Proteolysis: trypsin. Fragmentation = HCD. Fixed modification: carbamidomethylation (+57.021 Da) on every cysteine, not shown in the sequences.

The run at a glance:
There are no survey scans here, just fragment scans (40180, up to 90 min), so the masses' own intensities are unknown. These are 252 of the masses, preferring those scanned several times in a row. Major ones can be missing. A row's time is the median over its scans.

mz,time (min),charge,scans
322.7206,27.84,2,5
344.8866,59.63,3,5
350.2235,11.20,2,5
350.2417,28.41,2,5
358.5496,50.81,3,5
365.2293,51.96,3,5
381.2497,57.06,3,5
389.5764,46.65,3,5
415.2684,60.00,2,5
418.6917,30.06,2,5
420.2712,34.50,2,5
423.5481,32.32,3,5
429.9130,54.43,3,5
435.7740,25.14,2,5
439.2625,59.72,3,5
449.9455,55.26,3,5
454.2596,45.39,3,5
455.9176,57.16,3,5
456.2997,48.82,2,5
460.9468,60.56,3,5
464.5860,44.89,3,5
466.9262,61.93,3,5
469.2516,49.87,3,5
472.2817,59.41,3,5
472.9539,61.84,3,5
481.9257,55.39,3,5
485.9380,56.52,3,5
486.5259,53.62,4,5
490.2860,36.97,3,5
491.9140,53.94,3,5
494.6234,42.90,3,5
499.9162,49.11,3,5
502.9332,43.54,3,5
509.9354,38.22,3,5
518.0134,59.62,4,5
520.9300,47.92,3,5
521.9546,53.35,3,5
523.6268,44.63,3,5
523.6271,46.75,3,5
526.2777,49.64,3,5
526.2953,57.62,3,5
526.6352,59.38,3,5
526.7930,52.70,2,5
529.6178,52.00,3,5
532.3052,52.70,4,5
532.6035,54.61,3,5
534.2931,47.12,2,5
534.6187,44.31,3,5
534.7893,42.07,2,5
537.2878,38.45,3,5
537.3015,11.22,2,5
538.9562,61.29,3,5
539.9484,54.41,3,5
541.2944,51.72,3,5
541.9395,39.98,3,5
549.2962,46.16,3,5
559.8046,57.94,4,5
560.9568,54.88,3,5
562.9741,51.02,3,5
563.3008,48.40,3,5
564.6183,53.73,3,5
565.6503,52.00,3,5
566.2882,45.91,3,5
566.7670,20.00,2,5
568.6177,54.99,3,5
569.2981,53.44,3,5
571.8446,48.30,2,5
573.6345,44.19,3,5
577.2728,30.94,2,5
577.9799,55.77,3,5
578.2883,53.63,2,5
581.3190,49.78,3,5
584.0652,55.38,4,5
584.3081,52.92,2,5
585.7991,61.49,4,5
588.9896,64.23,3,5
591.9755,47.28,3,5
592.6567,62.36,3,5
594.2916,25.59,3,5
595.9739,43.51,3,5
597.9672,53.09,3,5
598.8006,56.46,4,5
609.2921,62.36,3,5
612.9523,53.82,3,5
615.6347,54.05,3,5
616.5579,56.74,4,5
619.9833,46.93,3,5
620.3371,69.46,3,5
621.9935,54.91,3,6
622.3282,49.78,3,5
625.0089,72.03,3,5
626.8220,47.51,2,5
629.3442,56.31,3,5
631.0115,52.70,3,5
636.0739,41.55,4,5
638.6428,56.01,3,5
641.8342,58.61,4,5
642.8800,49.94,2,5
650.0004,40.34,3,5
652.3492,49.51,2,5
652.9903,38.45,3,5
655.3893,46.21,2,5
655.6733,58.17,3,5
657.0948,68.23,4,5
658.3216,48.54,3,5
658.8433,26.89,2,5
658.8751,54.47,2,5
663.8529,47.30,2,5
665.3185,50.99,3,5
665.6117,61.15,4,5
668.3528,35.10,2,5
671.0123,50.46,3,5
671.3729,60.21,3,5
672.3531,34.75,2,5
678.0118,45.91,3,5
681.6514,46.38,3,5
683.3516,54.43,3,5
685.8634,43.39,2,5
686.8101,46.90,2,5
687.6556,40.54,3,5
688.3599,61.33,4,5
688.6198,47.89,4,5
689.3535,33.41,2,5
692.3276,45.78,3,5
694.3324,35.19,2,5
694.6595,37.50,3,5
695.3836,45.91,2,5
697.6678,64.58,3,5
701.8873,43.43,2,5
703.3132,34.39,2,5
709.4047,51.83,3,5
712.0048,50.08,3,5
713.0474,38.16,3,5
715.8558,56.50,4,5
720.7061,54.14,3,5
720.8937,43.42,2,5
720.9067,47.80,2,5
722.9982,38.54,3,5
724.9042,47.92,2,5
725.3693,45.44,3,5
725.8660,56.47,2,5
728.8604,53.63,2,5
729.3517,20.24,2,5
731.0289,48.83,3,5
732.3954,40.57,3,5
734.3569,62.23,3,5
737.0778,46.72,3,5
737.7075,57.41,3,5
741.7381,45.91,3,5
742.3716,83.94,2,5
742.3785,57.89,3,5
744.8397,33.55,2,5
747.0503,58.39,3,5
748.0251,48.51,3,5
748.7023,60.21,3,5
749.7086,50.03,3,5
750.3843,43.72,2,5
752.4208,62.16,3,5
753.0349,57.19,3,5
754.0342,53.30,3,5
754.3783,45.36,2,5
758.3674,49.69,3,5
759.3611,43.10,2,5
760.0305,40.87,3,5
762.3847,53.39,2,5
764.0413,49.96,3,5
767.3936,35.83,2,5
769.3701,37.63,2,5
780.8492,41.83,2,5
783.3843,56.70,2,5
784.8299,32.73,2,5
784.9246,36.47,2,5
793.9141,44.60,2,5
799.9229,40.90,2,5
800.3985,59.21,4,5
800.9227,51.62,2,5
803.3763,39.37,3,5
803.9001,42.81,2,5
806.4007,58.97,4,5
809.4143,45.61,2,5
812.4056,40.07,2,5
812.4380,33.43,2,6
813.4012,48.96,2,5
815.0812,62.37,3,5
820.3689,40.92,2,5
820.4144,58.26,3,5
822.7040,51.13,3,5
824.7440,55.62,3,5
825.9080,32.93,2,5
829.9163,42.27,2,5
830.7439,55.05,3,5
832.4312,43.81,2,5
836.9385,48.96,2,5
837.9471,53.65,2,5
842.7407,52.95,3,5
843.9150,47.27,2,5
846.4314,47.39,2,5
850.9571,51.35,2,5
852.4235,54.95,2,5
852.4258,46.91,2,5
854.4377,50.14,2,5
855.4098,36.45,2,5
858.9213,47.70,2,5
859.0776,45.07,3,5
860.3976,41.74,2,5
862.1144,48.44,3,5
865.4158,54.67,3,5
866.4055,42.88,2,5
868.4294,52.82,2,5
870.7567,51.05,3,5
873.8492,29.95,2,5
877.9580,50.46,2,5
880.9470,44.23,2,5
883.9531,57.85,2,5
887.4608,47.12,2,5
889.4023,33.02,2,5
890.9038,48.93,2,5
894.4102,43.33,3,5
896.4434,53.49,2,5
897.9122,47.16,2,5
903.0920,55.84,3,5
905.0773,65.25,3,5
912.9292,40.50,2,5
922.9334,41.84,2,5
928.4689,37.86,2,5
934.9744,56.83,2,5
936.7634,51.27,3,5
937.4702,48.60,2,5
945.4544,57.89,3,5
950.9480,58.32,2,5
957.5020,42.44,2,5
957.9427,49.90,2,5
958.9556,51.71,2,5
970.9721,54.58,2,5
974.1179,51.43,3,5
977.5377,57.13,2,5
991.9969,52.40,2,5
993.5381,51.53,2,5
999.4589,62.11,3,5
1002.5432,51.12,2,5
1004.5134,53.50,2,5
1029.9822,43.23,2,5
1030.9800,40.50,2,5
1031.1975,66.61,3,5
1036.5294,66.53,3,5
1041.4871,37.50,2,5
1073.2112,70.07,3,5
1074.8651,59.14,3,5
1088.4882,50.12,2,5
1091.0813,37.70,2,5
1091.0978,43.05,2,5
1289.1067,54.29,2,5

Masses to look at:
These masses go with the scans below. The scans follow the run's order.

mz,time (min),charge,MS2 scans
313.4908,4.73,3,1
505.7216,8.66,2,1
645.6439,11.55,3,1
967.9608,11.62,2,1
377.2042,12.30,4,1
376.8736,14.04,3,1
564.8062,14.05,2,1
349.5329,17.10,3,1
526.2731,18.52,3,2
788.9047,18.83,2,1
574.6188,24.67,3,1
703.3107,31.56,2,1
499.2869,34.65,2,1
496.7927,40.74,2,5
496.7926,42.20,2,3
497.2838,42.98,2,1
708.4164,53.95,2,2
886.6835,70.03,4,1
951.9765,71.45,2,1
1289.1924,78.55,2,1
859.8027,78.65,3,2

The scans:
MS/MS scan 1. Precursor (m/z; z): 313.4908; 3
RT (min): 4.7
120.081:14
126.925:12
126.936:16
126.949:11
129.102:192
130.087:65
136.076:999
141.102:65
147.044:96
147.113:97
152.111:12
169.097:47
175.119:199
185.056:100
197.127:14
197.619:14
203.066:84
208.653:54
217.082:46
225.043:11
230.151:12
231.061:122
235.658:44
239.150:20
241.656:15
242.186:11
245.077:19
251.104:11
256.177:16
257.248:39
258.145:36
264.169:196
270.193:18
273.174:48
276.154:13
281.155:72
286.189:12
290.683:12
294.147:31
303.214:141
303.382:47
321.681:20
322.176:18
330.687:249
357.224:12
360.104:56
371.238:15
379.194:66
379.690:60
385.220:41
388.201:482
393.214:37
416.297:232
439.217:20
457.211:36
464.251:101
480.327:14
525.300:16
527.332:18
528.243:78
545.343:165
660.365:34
Likeliest peptide: YDDELKR
Probability: 0.99
Other possibilities: none
Peak assignments: Imm-Y (136.076), y6++ (388.201), y5++ (330.687), y3+ (416.297), y1+ (175.119), y4-H2O++ (264.169), y4+ (545.343), y2+ (303.214), int(DD) (231.061), int(DD-CO) (203.066), y6-H2O++ (379.194), y6-NH3++ (379.690), int(DDE) (360.104), y3++ (208.653), y4++ (273.174), int(DE-CO) (217.082), y5+ (660.365), y5-H2O++ (321.681), int(DE) (245.077), y4-H2O+ (527.332), y5-NH3++ (322.176), y2-NH3+ (286.189), y2++ (152.111), int(LK) (242.186), a2+ (251.104)

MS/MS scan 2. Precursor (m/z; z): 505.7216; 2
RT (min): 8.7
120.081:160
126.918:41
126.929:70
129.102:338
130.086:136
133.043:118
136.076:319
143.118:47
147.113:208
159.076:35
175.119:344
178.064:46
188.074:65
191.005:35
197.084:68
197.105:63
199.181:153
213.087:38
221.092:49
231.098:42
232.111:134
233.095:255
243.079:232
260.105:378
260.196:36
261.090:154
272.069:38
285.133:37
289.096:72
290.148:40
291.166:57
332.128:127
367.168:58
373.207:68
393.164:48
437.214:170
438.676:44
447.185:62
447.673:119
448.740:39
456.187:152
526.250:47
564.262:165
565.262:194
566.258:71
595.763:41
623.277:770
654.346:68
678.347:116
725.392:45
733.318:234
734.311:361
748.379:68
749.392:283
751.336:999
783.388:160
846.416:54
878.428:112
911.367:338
Likeliest peptide: VCQGEFDR
Probability: 0.99
Other possibilities: none
Peak assignments: y6+ (751.336), y5+ (623.277), b2+ (260.105), y6-NH3+ (734.311), y1+ (175.119), y7+ (911.367), y3+ (437.214), Imm-F (120.081), y7++ (456.187), a2+ (232.111), y7-NH3++ (447.673), Imm-C(cam) (133.043), int(CQ) (289.096), y4+ (566.258), y7-H2O++ (447.185), y6-H2O++ (367.168), y2+ (290.148)

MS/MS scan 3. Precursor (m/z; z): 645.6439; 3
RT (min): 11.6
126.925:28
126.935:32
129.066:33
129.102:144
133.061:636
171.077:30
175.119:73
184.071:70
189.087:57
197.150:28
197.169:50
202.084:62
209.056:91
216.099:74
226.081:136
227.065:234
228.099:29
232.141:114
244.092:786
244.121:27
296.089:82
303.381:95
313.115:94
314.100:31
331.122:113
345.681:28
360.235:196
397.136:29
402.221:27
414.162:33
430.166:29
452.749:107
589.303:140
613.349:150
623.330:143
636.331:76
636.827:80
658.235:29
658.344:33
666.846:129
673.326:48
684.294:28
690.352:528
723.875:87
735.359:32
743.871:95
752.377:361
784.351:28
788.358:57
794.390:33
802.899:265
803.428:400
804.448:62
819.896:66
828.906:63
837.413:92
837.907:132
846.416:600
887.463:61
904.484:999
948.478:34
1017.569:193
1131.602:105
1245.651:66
Likeliest peptide: DQSTGNSNNITITNDKGR
Probability: 0.99
Other possibilities: none
Peak assignments: y8+ (904.484), b2+ (244.092), y16++ (846.416), y6+ (690.352), y7+ (803.428), y14++ (752.377), y15++ (802.899), b2-NH3+ (227.065), y3+ (360.235), y9+ (1017.569), y11++ (623.330), y5+ (589.303), b2-H2O+ (226.081), y16-NH3++ (837.907), y12++ (666.846), y2+ (232.141), b3+ (331.122), y8++ (452.749), y10+ (1131.602), y14-NH3++ (743.871), b3-H2O+ (313.115), y16-H2O++ (837.413), a2+ (216.099), y1+ (175.119), int(NS-H2O) (184.071), y11+ (1245.651), int(NS) (202.084), y8-NH3+ (887.463), int(ST) (189.087), y6-NH3+ (673.326), y15-NH3++ (794.390), b4-H2O+ (414.162), b3-NH3+ (314.100), int(ST-H2O) (171.077), int(NSNN) (430.166), y6++ (345.681), y7++ (402.221)

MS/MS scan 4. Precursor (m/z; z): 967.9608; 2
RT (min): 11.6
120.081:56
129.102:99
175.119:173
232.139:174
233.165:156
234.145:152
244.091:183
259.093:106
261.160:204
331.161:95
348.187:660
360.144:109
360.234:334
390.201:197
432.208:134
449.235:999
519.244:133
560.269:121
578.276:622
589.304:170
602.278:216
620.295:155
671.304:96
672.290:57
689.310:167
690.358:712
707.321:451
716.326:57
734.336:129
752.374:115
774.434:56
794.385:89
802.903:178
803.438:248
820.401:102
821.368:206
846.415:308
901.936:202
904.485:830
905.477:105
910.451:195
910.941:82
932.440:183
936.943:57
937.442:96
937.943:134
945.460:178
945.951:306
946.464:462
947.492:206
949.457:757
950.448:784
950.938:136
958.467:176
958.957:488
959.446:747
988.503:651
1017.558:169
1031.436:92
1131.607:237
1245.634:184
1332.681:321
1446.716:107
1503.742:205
The same neutral mass as scan 3, at another charge and at about the same time. Recurring here: scan 3's y7+, y8+, y9+, y10+, y11+, y14++, y15++ and y16++.
Likeliest peptide: DQSTGNSNNITITNDKGR
Probability: 0.99
Other possibilities: none
Peak assignments: y8+ (904.485), parent-NH3++ (959.446), y6+ (690.358), parent-H2O++ (958.957), y3+ (360.234), y12+ (1332.681), y16++ (846.415), y7+ (803.438), y10+ (1131.607), y14+ (1503.742), y17-NH3++ (901.936), y17++ (910.451), y11+ (1245.634), b2+ (244.091), y15++ (802.903), y2+ (232.139), y1+ (175.119), y5+ (589.304), y9+ (1017.558), y14++ (752.374), y13+ (1446.716), b10+ (1031.436), y15-NH3++ (794.385)

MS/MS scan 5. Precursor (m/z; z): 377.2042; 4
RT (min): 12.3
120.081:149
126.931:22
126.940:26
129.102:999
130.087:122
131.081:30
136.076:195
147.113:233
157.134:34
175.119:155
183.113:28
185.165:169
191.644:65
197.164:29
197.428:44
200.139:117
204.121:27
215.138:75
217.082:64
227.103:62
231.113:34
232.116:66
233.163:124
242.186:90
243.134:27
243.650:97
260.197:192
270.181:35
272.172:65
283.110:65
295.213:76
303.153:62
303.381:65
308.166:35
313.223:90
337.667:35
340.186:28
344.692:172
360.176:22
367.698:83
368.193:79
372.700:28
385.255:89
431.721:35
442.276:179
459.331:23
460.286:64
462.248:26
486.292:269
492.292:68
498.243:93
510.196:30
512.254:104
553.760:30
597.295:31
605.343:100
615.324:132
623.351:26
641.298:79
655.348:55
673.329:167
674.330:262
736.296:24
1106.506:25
Likeliest peptide: AKLPTDEQHPELK
Probability: 0.98
Other possibilities: none
Peak assignments: y1-H2O+ (129.102), y4+ (486.292), y1+ (147.113), y2+ (260.197), y1-NH3+ (130.087), b2+ (200.139), y5-H2O+ (605.343), y4++ (243.650), y8++ (498.243), y2-H2O+ (242.186), b3+ (313.223), y6-NH3++ (367.698), b3-H2O+ (295.213), y7-H2O++ (431.721), y10++ (597.295), int(DEQH) (510.196), parent-H2O++++ (372.700), int(PEL) (340.186), b2-NH3+ (183.113), y5+ (623.351)

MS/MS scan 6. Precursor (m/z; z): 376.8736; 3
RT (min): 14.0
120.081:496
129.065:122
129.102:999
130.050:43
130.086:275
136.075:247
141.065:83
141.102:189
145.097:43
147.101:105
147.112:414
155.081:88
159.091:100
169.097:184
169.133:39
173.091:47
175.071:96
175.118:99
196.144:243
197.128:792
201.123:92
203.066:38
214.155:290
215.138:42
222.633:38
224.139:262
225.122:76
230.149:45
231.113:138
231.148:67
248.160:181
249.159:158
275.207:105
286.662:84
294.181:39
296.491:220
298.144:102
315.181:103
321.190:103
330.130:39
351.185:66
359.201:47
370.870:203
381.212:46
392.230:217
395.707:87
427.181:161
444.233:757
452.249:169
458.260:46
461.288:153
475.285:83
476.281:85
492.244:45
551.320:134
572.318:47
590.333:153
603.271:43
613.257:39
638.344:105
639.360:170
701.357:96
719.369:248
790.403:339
Likeliest peptide: QLPAEEWKK
Probability: 0.99
Other possibilities: none
Peak assignments: y1-H2O+ (129.102), y7++ (444.233), y1+ (147.112), y6+ (790.403), a2+ (214.155), y1-NH3+ (130.086), b2-H2O+ (224.139), y5+ (719.369), y7+++ (296.491), b4-H2O+ (392.230), parent-H2O+++ (370.870), int(PAEE) (427.181), y3+ (461.288), y4+ (590.333), y2+ (275.207), b3-H2O+ (321.190), Imm-W (159.091), y5-H2O+ (701.357), y6++ (395.707), y4-H2O++ (286.662), b2-NH3+ (225.122), y3++ (231.148), y5-H2O++ (351.185), y4-H2O+ (572.318), int(AEE) (330.130), int(PAEEW) (613.257), y3-NH3++ (222.633)

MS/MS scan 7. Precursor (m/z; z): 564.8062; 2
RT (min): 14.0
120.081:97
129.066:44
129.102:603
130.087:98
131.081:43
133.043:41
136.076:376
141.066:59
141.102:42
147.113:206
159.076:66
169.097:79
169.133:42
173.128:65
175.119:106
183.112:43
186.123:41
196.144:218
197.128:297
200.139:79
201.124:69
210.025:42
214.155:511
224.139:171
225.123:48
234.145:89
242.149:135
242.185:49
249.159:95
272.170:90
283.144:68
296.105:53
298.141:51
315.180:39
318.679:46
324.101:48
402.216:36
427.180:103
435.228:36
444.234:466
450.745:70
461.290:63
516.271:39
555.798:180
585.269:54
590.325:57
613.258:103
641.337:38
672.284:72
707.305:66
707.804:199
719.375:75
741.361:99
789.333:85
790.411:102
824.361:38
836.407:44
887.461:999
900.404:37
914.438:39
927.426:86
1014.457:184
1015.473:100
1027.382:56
The same neutral mass as scan 6, at another charge and at about the same time. Recurring here: that scan's y1+, y3+, y4+, y5+, y6+ and y7++.
Likeliest peptide: QLPAEEWKK
Probability: 0.99
Other possibilities: none
Peak assignments: y7+ (887.461), y1-H2O+ (129.102), a2+ (214.155), y7++ (444.234), y1+ (147.113), parent-H2O++ (555.798), b2-H2O+ (224.139), b2+ (242.149), int(PAEEW) (613.258), int(PAEE) (427.180), y6+ (790.411), int(PAEEWK) (741.361), y1-NH3+ (130.087), int(PA) (169.097), y5+ (719.375), y3+ (461.290), y4+ (590.325), int(PAE) (298.141), b2-NH3+ (225.123), int(PA-CO) (141.102), int(WK) (315.180), y7-H2O++ (435.228)

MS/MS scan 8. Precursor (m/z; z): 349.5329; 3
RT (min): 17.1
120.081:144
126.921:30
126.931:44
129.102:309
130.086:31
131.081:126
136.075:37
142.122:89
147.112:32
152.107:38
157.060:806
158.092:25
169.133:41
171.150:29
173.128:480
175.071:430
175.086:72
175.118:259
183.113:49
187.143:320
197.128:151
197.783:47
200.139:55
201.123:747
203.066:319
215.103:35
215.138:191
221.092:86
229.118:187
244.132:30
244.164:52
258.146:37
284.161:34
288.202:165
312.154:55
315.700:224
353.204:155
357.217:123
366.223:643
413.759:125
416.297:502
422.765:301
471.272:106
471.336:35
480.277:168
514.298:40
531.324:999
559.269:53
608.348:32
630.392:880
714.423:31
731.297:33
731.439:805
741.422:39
Likeliest peptide: SDLTVDKLR
Probability: 0.99
Other possibilities: none
Peak assignments: y4+ (531.324), y5+ (630.392), y6+ (731.439), int(TV) (201.123), y6++ (366.223), y3+ (416.297), int(TV-CO) (173.128), a2+ (175.071), int(LT-CO) (187.143), b2+ (203.066), y7++ (422.765), y1+ (175.118), y5++ (315.700), int(LT) (215.138), int(DL) (229.118), y8++ (480.277), y2+ (288.202), int(LT-H2O) (197.128), y7-H2O++ (413.759), y6-H2O++ (357.217), y8-H2O++ (471.272), y3-NH3++ (200.139), int(TV-H2O) (183.113), y4-NH3+ (514.298), int(VD) (215.103), y1-NH3+ (158.092)

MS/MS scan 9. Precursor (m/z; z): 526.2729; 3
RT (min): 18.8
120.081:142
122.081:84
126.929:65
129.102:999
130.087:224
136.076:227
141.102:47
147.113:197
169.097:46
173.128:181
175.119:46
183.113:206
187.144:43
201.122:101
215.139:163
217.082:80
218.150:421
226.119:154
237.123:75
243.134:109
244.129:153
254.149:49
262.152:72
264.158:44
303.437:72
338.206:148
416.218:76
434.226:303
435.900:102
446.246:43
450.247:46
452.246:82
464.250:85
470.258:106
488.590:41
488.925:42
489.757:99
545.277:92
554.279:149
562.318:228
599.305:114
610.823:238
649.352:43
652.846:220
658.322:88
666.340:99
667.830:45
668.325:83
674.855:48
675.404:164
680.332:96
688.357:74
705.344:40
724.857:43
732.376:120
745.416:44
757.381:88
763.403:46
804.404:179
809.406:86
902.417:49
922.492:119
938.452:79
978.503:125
Likeliest peptide: [+42.0106]-ADKLESSELKSEAK
Probability: 0.99
Other possibilities: none
Peak assignments: y1-H2O+ (129.102), y2+ (218.150), y4+ (434.226), y11++ (610.823), y5+ (562.318), y1-NH3+ (130.087), y1+ (147.113), y6+ (675.404), int(LE-CO) (215.139), int(DK) (244.129), y10++ (554.279), y6++ (338.206), y9+ (978.503), y13++ (732.376), b5+ (599.305), int(LE) (243.134), b4+ (470.258), y2-NH3+ (201.122), y9++ (489.757), b12++ (680.332), y10-H2O++ (545.277), b6-H2O+ (668.325), b4-H2O+ (452.246), int(ES) (217.082), y4-H2O+ (416.218), b8+ (902.417), y12+++ (450.247), y8++ (446.246), y13+++ M+1 (488.925), y13+++ (488.590)

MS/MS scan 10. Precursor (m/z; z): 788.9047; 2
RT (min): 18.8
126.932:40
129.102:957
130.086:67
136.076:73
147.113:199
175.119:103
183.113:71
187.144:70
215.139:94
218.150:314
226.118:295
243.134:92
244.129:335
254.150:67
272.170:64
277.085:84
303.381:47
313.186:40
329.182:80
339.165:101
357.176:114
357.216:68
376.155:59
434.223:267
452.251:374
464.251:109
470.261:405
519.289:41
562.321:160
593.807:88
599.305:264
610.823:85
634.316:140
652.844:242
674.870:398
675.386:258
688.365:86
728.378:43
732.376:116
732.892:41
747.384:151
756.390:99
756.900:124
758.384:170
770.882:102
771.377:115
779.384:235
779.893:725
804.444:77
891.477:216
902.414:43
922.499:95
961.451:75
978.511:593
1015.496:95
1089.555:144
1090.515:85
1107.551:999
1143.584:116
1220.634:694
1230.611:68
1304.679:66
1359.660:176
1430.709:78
The same neutral mass as scan 9, at another charge and at about the same time. Shared peaks include scan 9's b8+, y1+, y2+, y4+, y5+, y9+, y11++ and y13++.
Likeliest peptide: [+42.0106]-ADKLESSELKSEAK
Probability: 0.99
Other possibilities: none
Peak assignments: y10+ (1107.551), y1-H2O+ (129.102), parent-H2O++ (779.893), y11+ (1220.634), y9+ (978.511), b4+ (470.261), y12++ (674.870), b4-H2O+ (452.251), int(DK) (244.129), y2+ (218.150), y4+ (434.223), b5+ (599.305), y8+ (891.477), y1+ (147.113), b12+ (1359.660), y5+ (562.321), y10-H2O+ (1089.555), y13++ (732.376), b10+ (1143.584), b3+ (357.176), b3-H2O+ (339.165), b9+ (1015.496), int(LE-CO) (215.139), int(LE) (243.134), y11++ (610.823), y10-NH3+ (1090.515), a3+ (329.182), b13+ (1430.709), y7+ (804.444), b11+ (1230.611), y1-NH3+ (130.086), b8+ (902.414)

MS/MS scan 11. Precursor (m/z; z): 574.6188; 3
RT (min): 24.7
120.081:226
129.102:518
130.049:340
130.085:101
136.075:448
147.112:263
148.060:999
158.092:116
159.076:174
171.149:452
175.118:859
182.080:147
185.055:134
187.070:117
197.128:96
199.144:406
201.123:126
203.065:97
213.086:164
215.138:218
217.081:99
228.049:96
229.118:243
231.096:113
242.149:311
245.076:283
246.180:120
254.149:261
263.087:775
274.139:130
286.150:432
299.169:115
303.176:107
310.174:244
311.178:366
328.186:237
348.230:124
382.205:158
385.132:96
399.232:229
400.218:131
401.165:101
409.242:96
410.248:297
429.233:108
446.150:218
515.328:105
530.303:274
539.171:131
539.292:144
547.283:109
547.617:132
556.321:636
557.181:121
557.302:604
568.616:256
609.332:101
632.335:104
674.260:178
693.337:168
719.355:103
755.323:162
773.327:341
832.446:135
Likeliest peptide: unidentified

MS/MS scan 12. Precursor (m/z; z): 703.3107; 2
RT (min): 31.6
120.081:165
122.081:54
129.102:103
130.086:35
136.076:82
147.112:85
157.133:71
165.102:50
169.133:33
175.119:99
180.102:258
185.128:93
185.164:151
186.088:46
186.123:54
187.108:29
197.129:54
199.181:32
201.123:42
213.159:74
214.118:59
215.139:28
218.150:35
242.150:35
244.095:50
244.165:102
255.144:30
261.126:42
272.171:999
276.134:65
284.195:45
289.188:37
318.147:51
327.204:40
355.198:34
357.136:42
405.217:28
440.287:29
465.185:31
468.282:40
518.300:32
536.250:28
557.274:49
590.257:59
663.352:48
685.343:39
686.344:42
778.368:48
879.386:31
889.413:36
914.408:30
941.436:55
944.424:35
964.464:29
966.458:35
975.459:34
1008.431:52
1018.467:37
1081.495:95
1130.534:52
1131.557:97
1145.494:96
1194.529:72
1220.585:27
Likeliest peptide: LM[+15.9949]GM[+15.9949]YDYIDPR
Probability: 0.99
Other possibilities: none
Peak assignments: y2+ (272.171), y1+ (175.119), y9+ (1145.494), y9-CH4SO+ (1081.495), Imm-Y (136.076), y7+ (941.436), b2-CH4SO+ (197.129), b3+ (318.147), y6+ (778.368), y5+ (663.352), b2+ (261.126), b4+ (465.185), y2-NH3+ (255.144)
Likely interfering peptide: LVSVEEDVVM[+15.9949]RD [z=2] - b2+ (213.159), y4+ (536.250), y7+ (879.386), y8+ (1008.431), y10+ (1194.529)

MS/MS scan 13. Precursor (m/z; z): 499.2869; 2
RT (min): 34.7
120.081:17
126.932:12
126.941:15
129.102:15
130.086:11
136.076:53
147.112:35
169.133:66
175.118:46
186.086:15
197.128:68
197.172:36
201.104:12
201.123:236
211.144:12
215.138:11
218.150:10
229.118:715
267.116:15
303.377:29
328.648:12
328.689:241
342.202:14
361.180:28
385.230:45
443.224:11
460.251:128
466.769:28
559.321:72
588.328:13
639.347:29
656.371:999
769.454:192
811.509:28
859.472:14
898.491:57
Likeliest peptide: VEIPVVGER
Probability: 0.99
Other possibilities: none
Peak assignments: y6+ (656.371), b2+ (229.118), y6++ (328.689), a2+ (201.123), y7+ (769.454), y4+ (460.251), y5+ (559.321), int(PV) (197.128), int(PV-CO) (169.133), y8+ (898.491), y1+ (175.118), y7++ (385.230), y6-NH3+ (639.347), y3+ (361.180), b3+ (342.202), int(IP) (211.144), y4-NH3+ (443.224)

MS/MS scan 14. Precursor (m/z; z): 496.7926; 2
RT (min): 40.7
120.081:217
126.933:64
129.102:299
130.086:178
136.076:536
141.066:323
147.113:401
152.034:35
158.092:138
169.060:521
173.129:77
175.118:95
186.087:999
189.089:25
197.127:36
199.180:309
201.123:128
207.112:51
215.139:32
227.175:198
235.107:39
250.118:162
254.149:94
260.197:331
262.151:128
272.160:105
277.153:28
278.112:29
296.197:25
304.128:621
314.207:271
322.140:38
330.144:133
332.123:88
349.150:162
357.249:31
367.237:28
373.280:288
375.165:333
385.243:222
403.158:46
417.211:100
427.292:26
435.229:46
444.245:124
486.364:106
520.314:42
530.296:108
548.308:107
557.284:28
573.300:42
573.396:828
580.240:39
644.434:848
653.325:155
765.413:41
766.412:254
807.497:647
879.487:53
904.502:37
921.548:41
Likeliest peptide: ANYASILIK
Probability: 0.99
Other possibilities: none
Peak assignments: b2+ (186.087), y6+ (644.434), y5+ (573.396), y7+ (807.497), int(YAS-H2O) (304.128), Imm-Y (136.076), b2-NH3+ (169.060), y1+ (147.113), y2+ (260.197), int(IL-CO) (199.180), y1-H2O+ (129.102), y3+ (373.280), y6-NH3++ (314.207), int(ASIL) (385.243), int(IL) (227.175), y1-NH3+ (130.086), b3+ (349.150), int(NY-CO) (250.118), a2+ (158.092), int(SI) (201.123), y4+ (486.364), int(ASI) (272.160), int(ASI-H2O) (254.149), b3-NH3+ (332.123), int(SI-CO) (173.129), int(YA-CO) (207.112), b4-NH3+ (403.158), y8+ (921.548), int(YA) (235.107), int(YAS) (322.140), int(NY) (278.112), int(SILI) (427.292)

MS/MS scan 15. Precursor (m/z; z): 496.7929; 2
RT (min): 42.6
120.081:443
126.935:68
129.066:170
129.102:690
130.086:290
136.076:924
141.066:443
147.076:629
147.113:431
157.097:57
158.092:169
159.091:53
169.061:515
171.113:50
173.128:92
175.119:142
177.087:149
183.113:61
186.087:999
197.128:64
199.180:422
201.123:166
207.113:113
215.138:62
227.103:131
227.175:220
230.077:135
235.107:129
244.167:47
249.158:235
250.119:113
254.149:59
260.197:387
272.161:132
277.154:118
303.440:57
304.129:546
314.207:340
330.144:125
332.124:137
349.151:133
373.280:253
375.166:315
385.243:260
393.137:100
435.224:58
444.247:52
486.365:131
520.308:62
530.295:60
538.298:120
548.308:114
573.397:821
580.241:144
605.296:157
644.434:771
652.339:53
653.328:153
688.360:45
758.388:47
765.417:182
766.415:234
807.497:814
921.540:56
The same precursor as scan 14, but 2 min later. Shared peaks include that scan's y1+, y2+, y3+, y4+, y5+, y6+, y7+ and y8+.
Likeliest peptide: ANYASILIK
Probability: 0.99
Other possibilities: none
Peak assignments: b2+ (186.087), Imm-Y (136.076), y5+ (573.397), y7+ (807.497), y6+ (644.434), y1-H2O+ (129.102), b2-NH3+ (169.061), y1+ (147.113), int(IL-CO) (199.180), y2+ (260.197), y6-NH3++ (314.207), y1-NH3+ (130.086), int(ASIL) (385.243), y3+ (373.280), int(IL) (227.175), a2+ (158.092), int(SI) (201.123), b3-NH3+ (332.124), b3+ (349.151), int(ASI) (272.161), y4+ (486.365), int(YA) (235.107), int(YA-CO) (207.113), int(SI-CO) (173.128), int(SI-H2O) (183.113), int(ASI-H2O) (254.149), int(YASI) (435.224), y8+ (921.540)

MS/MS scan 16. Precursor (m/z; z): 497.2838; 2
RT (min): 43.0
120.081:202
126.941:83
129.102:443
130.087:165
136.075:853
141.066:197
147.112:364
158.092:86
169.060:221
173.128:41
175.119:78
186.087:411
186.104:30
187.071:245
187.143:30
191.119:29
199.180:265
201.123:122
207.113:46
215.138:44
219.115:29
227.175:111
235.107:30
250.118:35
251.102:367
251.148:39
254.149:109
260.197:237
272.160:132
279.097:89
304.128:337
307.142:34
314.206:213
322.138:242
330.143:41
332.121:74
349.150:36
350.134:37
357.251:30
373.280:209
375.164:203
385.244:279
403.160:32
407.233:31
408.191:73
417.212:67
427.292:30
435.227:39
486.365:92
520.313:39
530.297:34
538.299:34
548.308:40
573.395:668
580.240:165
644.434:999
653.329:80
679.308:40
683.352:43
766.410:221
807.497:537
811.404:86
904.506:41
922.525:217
Relative to scan 15, this peptide measures about 0.98 Da heavier. Recurring here: that scan's y1+, y2+, y3+, y4+, y5+, y6+ and y7+. Moved by the same mass: that scan's b2+ to 187.071, b3+ to 350.134, y8+ to 922.525.
Likeliest peptide: AN[+0.9840]YASILIK
Probability: 0.98
Other possibilities: none
Peak assignments: y6+ (644.434), Imm-Y (136.075), y5+ (573.395), y7+ (807.497), y1-H2O+ (129.102), int(N[+0.9840]Y-CO) (251.102), y1+ (147.112), int(ASIL) (385.244), int(IL-CO) (199.180), b2+ (187.071), a3+ (322.138), y2+ (260.197), b2-H2O+ (169.060), y8+ (922.525), y6-NH3++ (314.206), y3+ (373.280), y1-NH3+ (130.087), int(ASI) (272.160), int(SI) (201.123), int(IL) (227.175), int(ASI-H2O) (254.149), y4+ (486.365), int(N[+0.9840]Y) (279.097), b3-H2O+ (332.121), int(YA-CO) (207.113), int(SI-CO) (173.128), y8-H2O+ (904.506), b3+ (350.134), b4-H2O+ (403.160), int(YA) (235.107), int(SILI) (427.292)

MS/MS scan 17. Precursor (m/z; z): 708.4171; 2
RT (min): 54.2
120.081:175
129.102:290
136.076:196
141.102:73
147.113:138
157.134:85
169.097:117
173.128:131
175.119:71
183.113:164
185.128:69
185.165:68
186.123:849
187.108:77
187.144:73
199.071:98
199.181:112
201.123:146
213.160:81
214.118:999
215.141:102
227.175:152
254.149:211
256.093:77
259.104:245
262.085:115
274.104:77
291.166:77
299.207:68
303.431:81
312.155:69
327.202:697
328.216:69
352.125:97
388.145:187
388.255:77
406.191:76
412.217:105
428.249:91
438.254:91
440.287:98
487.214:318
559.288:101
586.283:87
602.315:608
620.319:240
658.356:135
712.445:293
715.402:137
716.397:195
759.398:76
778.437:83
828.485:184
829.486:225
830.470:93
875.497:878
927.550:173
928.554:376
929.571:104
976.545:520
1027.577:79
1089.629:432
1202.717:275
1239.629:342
Likeliest peptide: NVIITPGYGLAVAK
Probability: 0.99
Other possibilities: none
Peak assignments: b2+ (214.118), y9+ (875.497), a2+ (186.123), b3+ (327.202), y10+ (976.545), y11+ (1089.629), y1-H2O+ (129.102), y12+ (1202.717), Imm-Y (136.076), int(II) (227.175), y2-NH3+ (201.123), y1+ (147.113), int(II-CO) (199.181), int(PGYGLA) (559.288), b4+ (440.287), y9++ (438.254), int(LA-CO) (157.134), y8+ (778.437), int(VI) (213.160), y4+ (388.255), int(LA) (185.128), int(VI-CO) (185.165), a3+ (299.207)

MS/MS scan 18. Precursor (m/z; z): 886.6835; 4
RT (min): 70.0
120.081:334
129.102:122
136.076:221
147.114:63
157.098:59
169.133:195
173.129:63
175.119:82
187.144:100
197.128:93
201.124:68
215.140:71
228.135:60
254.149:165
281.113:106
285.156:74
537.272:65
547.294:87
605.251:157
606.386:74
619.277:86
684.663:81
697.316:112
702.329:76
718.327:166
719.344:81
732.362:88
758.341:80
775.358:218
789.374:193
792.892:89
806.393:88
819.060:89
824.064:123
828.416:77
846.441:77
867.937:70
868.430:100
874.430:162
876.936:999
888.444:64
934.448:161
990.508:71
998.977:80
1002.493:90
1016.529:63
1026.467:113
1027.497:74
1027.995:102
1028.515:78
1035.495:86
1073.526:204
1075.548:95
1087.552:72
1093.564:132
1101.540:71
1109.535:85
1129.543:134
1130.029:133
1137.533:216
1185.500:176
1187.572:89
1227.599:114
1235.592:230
Likeliest peptide: AFENELSVQAPVGFWDPAGFTADGSVEDFKRR via the M+1 peak
Probability: 0.85
Other possibilities: none
Peak assignments: y16++ (876.936), Imm-F (120.081), int(PVG) (254.149), y17++ (934.448), y20++ (1129.543), y9+ (1093.564), y22++ (1227.599), y18++ M+1 (1027.995), y16-NH3++ (868.430), y9-H2O+ (1075.548), y14++ (792.892), y9++ (547.294), y1+ (175.119), y15++ (828.416), int(PVGFWD) (702.329), y18++ (1027.497), y4+ (606.386), y16-H2O++ (867.937)

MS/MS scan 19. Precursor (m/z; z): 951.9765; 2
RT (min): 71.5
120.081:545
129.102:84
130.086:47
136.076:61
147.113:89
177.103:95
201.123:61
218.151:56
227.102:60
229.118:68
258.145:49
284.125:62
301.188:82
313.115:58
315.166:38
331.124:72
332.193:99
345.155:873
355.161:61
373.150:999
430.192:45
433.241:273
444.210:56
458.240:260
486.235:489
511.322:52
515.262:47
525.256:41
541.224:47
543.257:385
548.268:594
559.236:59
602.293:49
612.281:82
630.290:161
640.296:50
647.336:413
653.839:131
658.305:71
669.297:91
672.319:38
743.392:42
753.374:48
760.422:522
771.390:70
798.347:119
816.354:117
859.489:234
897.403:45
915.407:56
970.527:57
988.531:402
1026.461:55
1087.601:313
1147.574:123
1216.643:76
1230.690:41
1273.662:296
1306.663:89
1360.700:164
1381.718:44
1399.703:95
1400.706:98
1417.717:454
Likeliest peptide: [-17.0265]-QGGFLGSGEVEVLVDTNAK
Probability: 0.99
Other possibilities: none
Peak assignments: b4+ (373.150), a4+ (345.155), y5+ (548.268), Imm-F (120.081), y7+ (760.422), b5+ (486.235), y14+ (1417.717), y6+ (647.336), y9+ (988.531), b6+ (543.257), y10+ (1087.601), y12+ (1273.662), y4+ (433.241), a5+ (458.240), y8+ (859.489), y13+ (1360.700), b7+ (630.290), b9-H2O+ (798.347), b9+ (816.354), y3+ (332.193), y14-H2O+ M+1 (1400.706), y14-H2O+ (1399.703), b8-H2O+ (669.297), y1+ (147.113), y1-H2O+ (129.102), b7-H2O+ (612.281), y11+ (1216.643), int(DTN) (331.124), int(EV) (229.118), y2-NH3+ (201.123), int(DTN-H2O) (313.115), y9-H2O+ (970.527), y2+ (218.151), b11-H2O+ (1026.461), a7+ (602.293), int(LGS) (258.145), y1-NH3+ (130.086), a6+ (515.262), b10-H2O+ (897.403), int(VDTN) (430.192), y7-NH3+ (743.392), y3-NH3+ (315.166)

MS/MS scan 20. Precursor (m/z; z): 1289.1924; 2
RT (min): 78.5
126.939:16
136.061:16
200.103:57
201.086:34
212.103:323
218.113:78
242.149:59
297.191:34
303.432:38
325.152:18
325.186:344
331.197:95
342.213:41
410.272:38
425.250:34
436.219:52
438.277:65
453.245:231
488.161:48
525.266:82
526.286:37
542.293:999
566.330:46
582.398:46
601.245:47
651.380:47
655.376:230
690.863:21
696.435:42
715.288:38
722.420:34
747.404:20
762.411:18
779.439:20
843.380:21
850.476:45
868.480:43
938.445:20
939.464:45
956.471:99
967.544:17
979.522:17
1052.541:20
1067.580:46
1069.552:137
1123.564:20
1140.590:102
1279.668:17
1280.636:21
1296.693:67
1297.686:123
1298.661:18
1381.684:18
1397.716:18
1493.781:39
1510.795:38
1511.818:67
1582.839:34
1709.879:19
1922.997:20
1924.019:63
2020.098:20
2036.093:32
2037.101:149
Likeliest peptide: NDEELNKLLAGVTIAQGGVLPNIQA
Probability: 0.99
Other possibilities: none
Peak assignments: y5+ (542.293), int(LPN) (325.186), int(PN) (212.103), int(PNIQ) (453.245), y6+ (655.376), b9+ (1069.552), b10+ (1140.590), b8+ (956.471), y3+ (331.197), y5-NH3+ (525.266), y2+ (218.113), b12+ (1296.693), int(IQ) (242.149), y2-H2O+ (200.103), b4+ (488.161), b5+ (601.245), y11+ (1067.580), y9+ (868.480), b14-NH3+ (1493.781), b14+ (1510.795), b6+ (715.288), y2-NH3+ (201.086), b20+ (2036.093), b7+ (843.380), b8-H2O+ (938.445), b10-NH3+ (1123.564), b14-NH3++ (747.404), b19+ (1922.997), b13+ (1397.716), y10-NH3+ (979.522)

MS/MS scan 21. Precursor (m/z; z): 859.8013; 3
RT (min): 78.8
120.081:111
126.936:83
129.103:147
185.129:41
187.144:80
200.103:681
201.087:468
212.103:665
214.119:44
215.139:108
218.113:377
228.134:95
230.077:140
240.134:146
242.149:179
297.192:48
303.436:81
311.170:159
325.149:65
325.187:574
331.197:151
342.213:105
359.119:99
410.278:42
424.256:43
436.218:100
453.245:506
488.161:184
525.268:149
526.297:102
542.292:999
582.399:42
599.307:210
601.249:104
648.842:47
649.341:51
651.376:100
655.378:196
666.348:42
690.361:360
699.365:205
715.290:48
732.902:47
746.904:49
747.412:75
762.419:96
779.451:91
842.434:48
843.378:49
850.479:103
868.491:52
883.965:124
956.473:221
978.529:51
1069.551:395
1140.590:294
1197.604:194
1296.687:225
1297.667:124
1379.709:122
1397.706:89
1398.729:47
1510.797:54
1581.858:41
The same neutral mass as scan 20, in a different charge state and at about the same time. Shared peaks include scan 20's b12+, b13+, b14+, y2+, y3+, y5+, y6+ and y9+.
Likeliest peptide: NDEELNKLLAGVTIAQGGVLPNIQA
Probability: 0.99
Other possibilities: none
Peak assignments: y5+ (542.292), y2-H2O+ (200.103), int(PN) (212.103), int(LPN) (325.187), int(PNIQ) (453.245), y2-NH3+ (201.087), b9+ (1069.551), y2+ (218.113), b13-H2O++ (690.361), b10+ (1140.590), b12+ (1296.687), b8+ (956.473), b11++ (599.307), b13++ (699.365), y6+ (655.378), b11+ (1197.604), b4+ (488.161), int(IQ) (242.149), y3+ (331.197), y5-NH3+ (525.268), b2+ (230.077), b17++ (883.965), b13-H2O+ (1379.709), int(TI) (215.139), b5+ (601.249), b3+ (359.119), int(LN) (228.134), b13+ (1397.706), int(TI-CO) (187.144), b14-H2O++ M+1 (747.412), b14+ (1510.797), y9+ (868.491), b12++ M+1 (649.341), b7+ (843.378), b14-H2O++ (746.904), b6+ (715.290), b12++ (648.842), int(GGV) (214.119), int(VLPN) (424.256), int(LA) (185.129), b15+ (1581.858)

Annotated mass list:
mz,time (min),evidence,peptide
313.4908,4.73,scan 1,YDDELKR
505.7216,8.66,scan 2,VCQGEFDR
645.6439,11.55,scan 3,DQSTGNSNNITITNDKGR
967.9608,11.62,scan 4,DQSTGNSNNITITNDKGR
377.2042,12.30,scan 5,AKLPTDEQHPELK
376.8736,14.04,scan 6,QLPAEEWKK
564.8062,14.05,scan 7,QLPAEEWKK
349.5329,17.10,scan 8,SDLTVDKLR
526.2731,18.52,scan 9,[+42.0106]-ADKLESSELKSEAK
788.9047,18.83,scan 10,[+42.0106]-ADKLESSELKSEAK
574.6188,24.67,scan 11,not assigned
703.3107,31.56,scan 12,LM[+15.9949]GM[+15.9949]YDYIDPR
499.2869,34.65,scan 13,VEIPVVGER
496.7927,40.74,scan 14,ANYASILIK
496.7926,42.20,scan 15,ANYASILIK
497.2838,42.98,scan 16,AN[+0.9840]YASILIK
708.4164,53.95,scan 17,NVIITPGYGLAVAK
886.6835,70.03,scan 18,AFENELSVQAPVGFWDPAGFTADGSVEDFKRR via the M+1 peak
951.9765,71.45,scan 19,[-17.0265]-QGGFLGSGEVEVLVDTNAK
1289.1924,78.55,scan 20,NDEELNKLLAGVTIAQGGVLPNIQA
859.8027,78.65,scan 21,NDEELNKLLAGVTIAQGGVLPNIQA